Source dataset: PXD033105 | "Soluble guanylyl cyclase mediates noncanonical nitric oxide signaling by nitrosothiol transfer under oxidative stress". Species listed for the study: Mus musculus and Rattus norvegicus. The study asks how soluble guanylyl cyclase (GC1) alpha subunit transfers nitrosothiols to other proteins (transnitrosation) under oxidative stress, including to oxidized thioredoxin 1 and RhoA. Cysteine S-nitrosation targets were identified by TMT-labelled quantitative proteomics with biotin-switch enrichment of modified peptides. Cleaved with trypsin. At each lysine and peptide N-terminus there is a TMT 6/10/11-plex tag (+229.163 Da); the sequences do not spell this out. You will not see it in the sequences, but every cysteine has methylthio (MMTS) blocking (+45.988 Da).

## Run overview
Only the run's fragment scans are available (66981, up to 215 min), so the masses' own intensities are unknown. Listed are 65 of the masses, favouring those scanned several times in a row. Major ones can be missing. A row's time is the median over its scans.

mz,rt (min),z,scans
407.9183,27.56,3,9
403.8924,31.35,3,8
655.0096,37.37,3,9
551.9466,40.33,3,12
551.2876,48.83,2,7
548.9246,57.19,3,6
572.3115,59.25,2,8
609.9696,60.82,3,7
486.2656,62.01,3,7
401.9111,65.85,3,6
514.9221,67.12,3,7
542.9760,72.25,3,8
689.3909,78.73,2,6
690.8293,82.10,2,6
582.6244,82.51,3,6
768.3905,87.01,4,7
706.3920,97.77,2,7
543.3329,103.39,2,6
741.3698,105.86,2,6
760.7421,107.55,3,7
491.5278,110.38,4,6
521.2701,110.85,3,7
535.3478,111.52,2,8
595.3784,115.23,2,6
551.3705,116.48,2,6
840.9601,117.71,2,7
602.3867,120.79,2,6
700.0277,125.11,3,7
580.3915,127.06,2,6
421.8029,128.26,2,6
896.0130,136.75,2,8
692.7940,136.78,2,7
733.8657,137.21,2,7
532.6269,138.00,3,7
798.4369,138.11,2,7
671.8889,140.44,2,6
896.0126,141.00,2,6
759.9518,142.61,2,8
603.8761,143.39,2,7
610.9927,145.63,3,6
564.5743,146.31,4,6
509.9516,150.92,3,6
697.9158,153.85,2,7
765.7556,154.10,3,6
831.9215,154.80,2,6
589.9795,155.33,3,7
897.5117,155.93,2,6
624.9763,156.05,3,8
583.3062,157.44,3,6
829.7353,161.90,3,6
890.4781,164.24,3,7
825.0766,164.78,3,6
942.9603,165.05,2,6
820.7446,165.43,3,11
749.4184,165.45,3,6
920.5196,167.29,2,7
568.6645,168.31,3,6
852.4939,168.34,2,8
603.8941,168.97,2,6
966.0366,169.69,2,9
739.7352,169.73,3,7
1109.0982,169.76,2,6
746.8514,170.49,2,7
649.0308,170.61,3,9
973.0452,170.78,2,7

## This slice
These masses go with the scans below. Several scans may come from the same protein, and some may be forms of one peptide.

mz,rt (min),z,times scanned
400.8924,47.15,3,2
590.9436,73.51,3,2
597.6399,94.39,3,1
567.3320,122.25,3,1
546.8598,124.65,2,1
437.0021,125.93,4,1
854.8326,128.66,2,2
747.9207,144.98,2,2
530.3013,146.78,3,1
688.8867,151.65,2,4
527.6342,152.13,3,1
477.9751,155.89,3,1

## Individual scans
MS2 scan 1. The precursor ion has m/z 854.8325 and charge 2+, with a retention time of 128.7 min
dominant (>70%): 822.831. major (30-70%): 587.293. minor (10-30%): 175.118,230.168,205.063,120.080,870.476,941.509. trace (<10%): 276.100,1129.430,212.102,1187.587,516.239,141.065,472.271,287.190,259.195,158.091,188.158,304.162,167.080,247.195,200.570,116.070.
First choice: GANDFMCDEM[+15.9949]ER
Certainty: probable
Runners-up: GANDFM[+15.9949]CDEMER (unlikely)
The peaks do not settle the modification site.
From: T-complex protein 1 subunit alpha (Tcp1, P28480, Rattus norvegicus)
Fragment matches (top candidate): 175.118 y1, 304.162 y2, 287.190 b1, 472.271 b3, 587.293 b4, 1129.430 b8, 158.091 y1-NH3, 516.239 y4-CH4SO, 259.195 a1, 822.831 parent-CH4SO++, 120.080 immonium F, 230.168 cleaved tag

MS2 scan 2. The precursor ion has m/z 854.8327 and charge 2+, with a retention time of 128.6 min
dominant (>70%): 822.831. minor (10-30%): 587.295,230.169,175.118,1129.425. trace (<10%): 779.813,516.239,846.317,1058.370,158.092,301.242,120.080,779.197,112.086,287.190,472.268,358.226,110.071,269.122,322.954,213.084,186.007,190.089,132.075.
The same precursor as scan 1 and at about the same time. Shared peaks include that scan's b1, b3, b4, b8 and y1.
First choice: GANDFMCDEM[+15.9949]ER
Certainty: probable
Runners-up: GANDFM[+15.9949]CDEMER (unlikely)
The peaks do not settle the modification site.
From: T-complex protein 1 subunit alpha (Tcp1, P28480, Rattus norvegicus)
Fragment matches (top candidate): 175.118 y1, 287.190 b1, 358.226 b2, 472.268 b3, 587.295 b4, 1129.425 b8, 158.092 y1-NH3, 516.239 y4-CH4SO, 1058.370 y8-CH4SO, 822.831 parent-CH4SO++, 846.317 parent-NH3++, 112.086 immonium R-NH3, 120.080 immonium F, 230.169 cleaved tag

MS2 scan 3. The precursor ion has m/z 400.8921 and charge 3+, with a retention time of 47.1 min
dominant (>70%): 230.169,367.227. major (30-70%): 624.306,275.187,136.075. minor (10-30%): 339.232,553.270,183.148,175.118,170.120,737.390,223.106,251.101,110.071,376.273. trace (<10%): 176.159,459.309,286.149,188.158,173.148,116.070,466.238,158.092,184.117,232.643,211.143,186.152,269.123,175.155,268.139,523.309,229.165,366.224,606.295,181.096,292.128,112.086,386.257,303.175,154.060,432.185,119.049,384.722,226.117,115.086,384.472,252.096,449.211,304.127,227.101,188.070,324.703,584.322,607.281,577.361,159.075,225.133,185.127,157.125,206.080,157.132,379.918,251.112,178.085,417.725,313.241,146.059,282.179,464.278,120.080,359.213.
First choice: HPLASYQR
Certainty: confident
From: CD48 antigen (Cd48, P10252, Rattus norvegicus)
Fragment matches: 175.118 y1, 303.175 y2, 466.238 y3, 553.270 y4, 624.306 y5, 737.390 y6, 417.725 y7++, 367.227 b1, 184.117 b1++, 464.278 b2, 232.643 b2++, 577.361 b3, 324.703 b4++, 158.092 y1-NH3, 286.149 y2-NH3, 449.211 y3-NH3, 606.295 y5-H2O, 607.281 y5-NH3, 359.213 b5-H2O++, 339.232 a1, 157.132 internal-LA-CO, 159.075 internal-AS, 183.148 internal-PL-CO, 185.127 internal-LA, 211.143 internal-PL, 223.106 internal-SY-CO, 251.101 internal-SY, 282.179 internal-PLA, 292.128 internal-YQ, 110.071 immonium H, 112.086 immonium R-NH3, 136.075 immonium Y, 230.169 cleaved tag

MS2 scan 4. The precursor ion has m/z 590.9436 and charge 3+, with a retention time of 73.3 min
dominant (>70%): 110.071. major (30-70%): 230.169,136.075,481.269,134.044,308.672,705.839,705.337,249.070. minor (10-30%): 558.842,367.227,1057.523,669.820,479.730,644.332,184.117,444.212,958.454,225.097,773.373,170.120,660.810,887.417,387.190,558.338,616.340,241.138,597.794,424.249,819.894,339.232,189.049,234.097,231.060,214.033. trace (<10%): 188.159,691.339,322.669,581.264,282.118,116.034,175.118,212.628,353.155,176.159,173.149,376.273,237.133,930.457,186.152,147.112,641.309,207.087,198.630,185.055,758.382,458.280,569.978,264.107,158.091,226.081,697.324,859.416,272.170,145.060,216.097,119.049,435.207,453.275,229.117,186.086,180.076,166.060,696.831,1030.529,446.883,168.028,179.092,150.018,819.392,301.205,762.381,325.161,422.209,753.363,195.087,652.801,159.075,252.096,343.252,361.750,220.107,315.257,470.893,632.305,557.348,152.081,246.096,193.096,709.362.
First choice: HGGYENAVHSGALDD
Certainty: confident
From: T-complex protein 1 subunit alpha (Tcp1, P28480, Rattus norvegicus)
Fragment matches: 134.044 y1, 249.070 y2, 367.227 b1, 184.117 b1++, 424.249 b2, 212.628 b2++, 481.269 b3, 241.138 b3++, 644.332 b4, 322.669 b4++, 773.373 b5, 387.190 b5++, 887.417 b6, 444.212 b6++, 958.454 b7, 479.730 b7++, 1057.523 b8, 597.794 b9++, 641.309 b10++, 669.820 b11++, 705.337 b12++, 819.392 b14++, 116.034 y1-H2O, 231.060 y2-H2O, 435.207 b6-H2O++, 632.305 b10-H2O++, 660.810 b11-H2O++, 753.363 b13-NH3++, 339.232 a1, 453.275 a3, 616.340 a4, 859.416 a6, 930.457 a7, 145.060 internal-SG, 158.091 internal-NA-CO, 186.086 internal-NA, 207.087 internal-HS-H2O, 216.097 internal-SGA, 225.097 internal-HS, 229.117 internal-LD, 237.133 internal-VH, 264.107 internal-HSG-H2O, 282.118 internal-HSG, 353.155 internal-HSGA, 422.209 internal-NAVH, 110.071 immonium H, 136.075 immonium Y, 230.169 cleaved tag, 705.839 b12++ isotope

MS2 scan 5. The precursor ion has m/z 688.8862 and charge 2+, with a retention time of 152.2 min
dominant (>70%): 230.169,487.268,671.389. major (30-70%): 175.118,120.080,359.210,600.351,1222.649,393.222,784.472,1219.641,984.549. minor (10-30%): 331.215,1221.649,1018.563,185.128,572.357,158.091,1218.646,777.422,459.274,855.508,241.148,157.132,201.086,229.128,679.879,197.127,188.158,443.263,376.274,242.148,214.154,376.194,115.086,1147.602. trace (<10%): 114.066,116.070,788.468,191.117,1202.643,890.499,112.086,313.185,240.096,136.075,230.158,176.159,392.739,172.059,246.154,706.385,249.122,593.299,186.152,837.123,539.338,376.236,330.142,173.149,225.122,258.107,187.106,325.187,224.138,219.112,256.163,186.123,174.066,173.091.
First choice: EQLAIAEFAR
Certainty: confident
From: T-complex protein 1 subunit alpha (Tcp1, P28480, Rattus norvegicus)
Fragment matches: 175.118 y1, 246.154 y2, 393.222 y3, 593.299 y5, 706.385 y6, 777.422 y7, 890.499 y8, 1018.563 y9, 359.210 b1, 487.268 b2, 600.351 b3, 671.389 b4, 784.472 b5, 855.508 b6, 984.549 b7, 1202.643 b9, 158.091 y1-NH3, 229.128 y2-NH3, 376.194 y3-NH3, 331.215 a1, 459.274 a2, 572.357 a3, 679.879 parent-H2O++, 157.132 internal-LA-CO, 173.091 internal-AE-CO, 185.128 internal-LA, 191.117 internal-FA-CO, 201.086 internal-AE, 214.154 internal-QL-CO, 219.112 internal-FA, 242.148 internal-QL, 256.163 internal-AIA, 313.185 internal-QLA, 112.086 immonium R-NH3, 120.080 immonium F, 230.169 cleaved tag

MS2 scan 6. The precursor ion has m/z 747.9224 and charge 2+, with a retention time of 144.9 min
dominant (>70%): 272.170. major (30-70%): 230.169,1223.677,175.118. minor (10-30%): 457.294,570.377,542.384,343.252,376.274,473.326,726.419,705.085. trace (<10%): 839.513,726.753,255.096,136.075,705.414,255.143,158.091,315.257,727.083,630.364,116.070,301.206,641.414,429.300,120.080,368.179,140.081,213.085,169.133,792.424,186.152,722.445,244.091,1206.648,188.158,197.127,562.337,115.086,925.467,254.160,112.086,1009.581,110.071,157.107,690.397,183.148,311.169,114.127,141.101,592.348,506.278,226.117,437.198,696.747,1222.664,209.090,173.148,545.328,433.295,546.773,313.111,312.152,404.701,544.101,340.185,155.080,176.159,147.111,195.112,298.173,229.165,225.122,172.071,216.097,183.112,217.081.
First choice: LNLAPEVGAEPR
Certainty: confident
From: Isoform 2 of Long-chain fatty acid transport protein 3 (Slc27a3, O88561-2, Mus musculus)
Fragment matches: 175.118 y1, 272.170 y2, 925.467 y9, 343.252 b1, 457.294 b2, 570.377 b3, 641.414 b4, 1223.677 b10, 157.107 y1-H2O, 158.091 y1-NH3, 254.160 y2-H2O, 255.143 y2-NH3, 1206.648 b10-NH3, 315.257 a1, 429.300 a2, 542.384 a3, 112.086 immonium R-NH3, 230.169 cleaved tag

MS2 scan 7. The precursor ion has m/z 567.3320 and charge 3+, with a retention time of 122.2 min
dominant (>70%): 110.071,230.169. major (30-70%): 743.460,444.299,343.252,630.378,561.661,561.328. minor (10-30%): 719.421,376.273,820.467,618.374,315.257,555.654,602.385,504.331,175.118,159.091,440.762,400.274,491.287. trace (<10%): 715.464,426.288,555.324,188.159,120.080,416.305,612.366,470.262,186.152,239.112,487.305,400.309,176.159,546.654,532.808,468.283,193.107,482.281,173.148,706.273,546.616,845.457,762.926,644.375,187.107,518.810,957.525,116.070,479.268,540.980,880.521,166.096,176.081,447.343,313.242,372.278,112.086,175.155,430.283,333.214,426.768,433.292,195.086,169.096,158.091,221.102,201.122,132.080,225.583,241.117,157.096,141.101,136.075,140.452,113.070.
First choice: LTWLHTTNQK
Certainty: confident
From: CD48 antigen (Cd48, P10252, Rattus norvegicus)
Fragment matches: 376.273 y1, 504.331 y2, 618.374 y3, 719.421 y4, 820.467 y5, 957.525 y6, 479.268 y6++, 343.252 b1, 444.299 b2, 630.378 b3, 743.460 b4, 880.521 b5, 440.762 b5++, 491.287 b6++, 487.305 y2-NH3, 470.262 y6-H2O++, 426.288 b2-H2O, 612.366 b3-H2O, 482.281 b6-H2O++, 532.808 b7-H2O++, 315.257 a1, 416.305 a2, 602.385 a3, 715.464 a4, 561.328 parent-H2O+++, 561.661 parent-NH3+++, 221.102 internal-HT-H2O, 239.112 internal-HT, 110.071 immonium H, 159.091 immonium W, 230.169 cleaved tag

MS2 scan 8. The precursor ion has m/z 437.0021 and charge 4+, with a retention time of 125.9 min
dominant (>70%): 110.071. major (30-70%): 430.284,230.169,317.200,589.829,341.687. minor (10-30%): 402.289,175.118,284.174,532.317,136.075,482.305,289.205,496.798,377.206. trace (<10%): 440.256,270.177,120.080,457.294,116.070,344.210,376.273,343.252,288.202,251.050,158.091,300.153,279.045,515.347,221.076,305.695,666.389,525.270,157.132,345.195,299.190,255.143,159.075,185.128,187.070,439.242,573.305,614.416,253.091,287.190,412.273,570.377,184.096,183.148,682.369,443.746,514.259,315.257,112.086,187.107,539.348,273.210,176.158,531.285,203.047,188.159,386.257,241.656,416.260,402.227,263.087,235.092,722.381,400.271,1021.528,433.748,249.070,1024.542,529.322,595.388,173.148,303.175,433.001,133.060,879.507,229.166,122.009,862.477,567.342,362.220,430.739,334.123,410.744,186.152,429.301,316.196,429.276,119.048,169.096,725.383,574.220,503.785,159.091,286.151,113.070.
First choice: SLHDALCVVKR
Certainty: confident
From: T-complex protein 1 subunit alpha (Tcp1, P28480, Rattus norvegicus)
Fragment matches: 175.118 y1, 879.507 y5, 440.256 y5++, 496.798 y6++, 532.317 y7++, 589.829 y8++, 439.242 y9+++, 317.200 b1, 430.284 b2, 567.342 b3, 284.174 b3++, 682.369 b4, 341.687 b4++, 377.206 b5++, 433.748 b6++, 158.091 y1-NH3, 515.347 y2-NH3, 614.416 y3-NH3, 862.477 y5-NH3, 412.273 b2-H2O, 289.205 a1, 402.289 a2, 539.348 a3, 157.132 internal-AL-CO, 159.075 internal-DA-CO, 185.128 internal-AL, 187.070 internal-DA, 221.076 internal-CV-CO, 235.092 internal-LC-CO, 249.070 internal-CV, 253.091 internal-HD, 263.087 internal-LC, 300.153 internal-DAL, 334.123 internal-ALC, 110.071 immonium H, 112.086 immonium R-NH3, 230.169 cleaved tag

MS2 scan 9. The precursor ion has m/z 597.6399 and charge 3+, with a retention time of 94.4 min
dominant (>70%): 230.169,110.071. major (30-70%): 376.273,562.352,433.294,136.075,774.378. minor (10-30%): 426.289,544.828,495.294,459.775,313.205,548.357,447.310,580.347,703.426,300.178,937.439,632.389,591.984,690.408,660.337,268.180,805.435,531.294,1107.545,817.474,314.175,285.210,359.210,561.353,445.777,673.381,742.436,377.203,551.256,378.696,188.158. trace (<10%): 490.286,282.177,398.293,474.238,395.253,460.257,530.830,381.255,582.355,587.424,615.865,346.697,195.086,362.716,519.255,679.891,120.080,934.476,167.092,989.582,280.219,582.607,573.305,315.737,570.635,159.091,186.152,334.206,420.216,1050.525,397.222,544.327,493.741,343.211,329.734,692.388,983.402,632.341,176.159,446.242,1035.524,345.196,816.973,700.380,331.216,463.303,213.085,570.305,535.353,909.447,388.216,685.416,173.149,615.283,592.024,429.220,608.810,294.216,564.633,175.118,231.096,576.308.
First choice: M[+15.9949]LHETEDQWK
Certainty: confident
From: CD48 antigen (Cd48, P10252, Rattus norvegicus)
Fragment matches: 376.273 y1, 562.352 y2, 690.408 y3, 805.435 y4, 934.476 y5, 1035.524 y6, 377.203 b1, 490.286 b2, 314.175 b3++, 378.696 b4++, 429.220 b5++, 493.741 b6++, 551.256 b7++, 615.283 b8++, 673.381 y3-NH3, 426.289 b2-CH4SO, 692.388 b4-CH4SO, 420.216 b5-H2O++, 576.308 parent-CH4SO+++, 110.071 immonium H, 159.091 immonium W, 230.169 cleaved tag
Probable second peptide in the scan: KAMEAVAAQGK (3+, m/z 597.69): 433.294 y2, 561.353 y3, 632.389 y4, 703.426 y5, 989.582 b5

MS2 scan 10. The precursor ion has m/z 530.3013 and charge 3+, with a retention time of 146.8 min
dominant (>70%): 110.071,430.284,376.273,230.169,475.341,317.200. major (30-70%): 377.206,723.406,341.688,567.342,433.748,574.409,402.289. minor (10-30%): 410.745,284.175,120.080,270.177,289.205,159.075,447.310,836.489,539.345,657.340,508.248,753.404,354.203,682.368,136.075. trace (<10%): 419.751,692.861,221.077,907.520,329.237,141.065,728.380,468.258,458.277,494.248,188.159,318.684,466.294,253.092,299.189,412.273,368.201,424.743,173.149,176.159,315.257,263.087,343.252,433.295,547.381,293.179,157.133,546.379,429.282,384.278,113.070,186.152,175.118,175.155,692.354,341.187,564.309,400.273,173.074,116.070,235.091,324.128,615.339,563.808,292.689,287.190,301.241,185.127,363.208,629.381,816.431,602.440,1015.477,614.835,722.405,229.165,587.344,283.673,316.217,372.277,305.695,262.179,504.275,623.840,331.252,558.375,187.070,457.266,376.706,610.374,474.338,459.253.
Against scan 8, the neutral mass is about 156.10 Da lighter. Recurring here: that scan's b1, b2, b3, b3++, b4, b4++, b5++ and b6++. Moved by the same mass: that scan's y5 to 723.406 (y4 here).
First choice: SLHDALCVVK
Certainty: confident
From: T-complex protein 1 subunit alpha (Tcp1, P28480, Rattus norvegicus)
Fragment matches: 376.273 y1, 475.341 y2, 574.409 y3, 723.406 y4, 836.489 y5, 907.520 y6, 317.200 b1, 430.284 b2, 567.342 b3, 284.175 b3++, 682.368 b4, 341.688 b4++, 753.404 b5, 377.206 b5++, 433.748 b6++, 1015.477 b7, 508.248 b7++, 412.273 b2-H2O, 368.201 b5-H2O++, 424.743 b6-H2O++, 289.205 a1, 402.289 a2, 539.345 a3, 157.133 internal-AL-CO, 159.075 internal-DA-CO, 185.127 internal-AL, 187.070 internal-DA, 235.091 internal-LC-CO, 253.092 internal-HD, 263.087 internal-LC, 324.128 internal-HDA, 110.071 immonium H, 230.169 cleaved tag

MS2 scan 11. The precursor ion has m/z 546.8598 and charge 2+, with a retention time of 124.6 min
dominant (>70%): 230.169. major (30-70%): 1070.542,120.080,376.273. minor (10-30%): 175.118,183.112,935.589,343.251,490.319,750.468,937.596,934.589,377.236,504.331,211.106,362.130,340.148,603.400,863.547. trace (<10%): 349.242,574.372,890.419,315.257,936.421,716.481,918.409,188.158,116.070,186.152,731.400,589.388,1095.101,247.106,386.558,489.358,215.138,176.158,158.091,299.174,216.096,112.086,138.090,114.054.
First choice: unassigned

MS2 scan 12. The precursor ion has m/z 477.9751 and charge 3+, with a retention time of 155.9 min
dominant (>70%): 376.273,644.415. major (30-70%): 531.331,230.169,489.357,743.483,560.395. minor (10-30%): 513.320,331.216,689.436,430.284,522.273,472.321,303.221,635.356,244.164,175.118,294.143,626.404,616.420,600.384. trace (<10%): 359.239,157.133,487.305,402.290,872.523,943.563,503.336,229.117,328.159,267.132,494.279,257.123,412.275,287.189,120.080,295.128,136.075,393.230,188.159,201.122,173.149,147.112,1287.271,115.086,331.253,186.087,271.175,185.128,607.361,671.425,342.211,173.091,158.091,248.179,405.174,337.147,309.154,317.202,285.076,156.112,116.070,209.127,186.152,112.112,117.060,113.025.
First choice: TVTLVEAIK
Certainty: confident
From: Putative helicase MOV-10 (Mov10, P23249, Mus musculus)
Fragment matches: 376.273 y1, 489.357 y2, 560.395 y3, 689.436 y4, 331.216 b1, 430.284 b2, 531.331 b3, 644.415 b4, 743.483 b5, 872.523 b6, 943.563 b7, 671.425 y4-H2O, 412.275 b2-H2O, 513.320 b3-H2O, 626.404 b4-H2O, 303.221 a1, 402.290 a2, 503.336 a3, 616.420 a4, 157.133 internal-AI-CO, 185.128 internal-AI, 201.122 internal-VT, 229.117 internal-VE, 230.169 cleaved tag

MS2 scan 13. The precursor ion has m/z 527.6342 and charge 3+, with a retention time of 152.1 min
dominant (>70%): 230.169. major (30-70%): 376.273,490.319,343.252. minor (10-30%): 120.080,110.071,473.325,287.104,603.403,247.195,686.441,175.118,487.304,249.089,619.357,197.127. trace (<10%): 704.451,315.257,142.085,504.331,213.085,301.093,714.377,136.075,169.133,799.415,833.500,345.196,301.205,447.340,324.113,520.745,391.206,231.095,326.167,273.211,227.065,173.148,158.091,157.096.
First choice: LFLTEEDQK
Certainty: confident
From: Transient receptor potential cation channel subfamily M member 7 (Trpm7, Q925B3, Rattus norvegicus)
Fragment matches: 376.273 y1, 504.331 y2, 619.357 y3, 343.252 b1, 490.319 b2, 603.403 b3, 704.451 b4, 833.500 b5, 487.304 y2-NH3, 686.441 b4-H2O, 315.257 a1, 213.085 internal-TE-H2O, 231.095 internal-TE, 120.080 immonium F, 230.169 cleaved tag

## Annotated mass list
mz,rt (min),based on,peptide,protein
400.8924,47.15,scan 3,HPLASYQR,Cd48
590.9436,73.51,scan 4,HGGYENAVHSGALDD,Tcp1
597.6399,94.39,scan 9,M[+15.9949]LHETEDQWK,Cd48
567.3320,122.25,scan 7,LTWLHTTNQK,Cd48
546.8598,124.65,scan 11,no label,-
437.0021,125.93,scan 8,SLHDALCVVKR,Tcp1
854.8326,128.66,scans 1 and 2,GANDFMCDEM[+15.9949]ER (site uncertain),Tcp1
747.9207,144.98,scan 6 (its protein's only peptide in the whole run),LNLAPEVGAEPR,Slc27a3 (rests on one peptide)
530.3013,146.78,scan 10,SLHDALCVVK,Tcp1
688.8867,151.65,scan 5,EQLAIAEFAR,Tcp1
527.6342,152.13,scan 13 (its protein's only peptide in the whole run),LFLTEEDQK,Trpm7 (rests on one peptide)
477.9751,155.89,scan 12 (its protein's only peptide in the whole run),TVTLVEAIK,Mov10 (rests on one peptide)

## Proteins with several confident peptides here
- Scans 1, 2, 4, 5, 8 and 10: 5 peptides of T-complex protein 1 subunit alpha (Tcp1, P28480, Rattus norvegicus). These scans cover residues 379-401, 434-443 and 542-556 of its 556 residues.
- Scans 3, 7 and 9: 3 peptides of CD48 antigen (Cd48, P10252, Rattus norvegicus). These scans cover residues 46-63 and 110-119 of its 240 residues.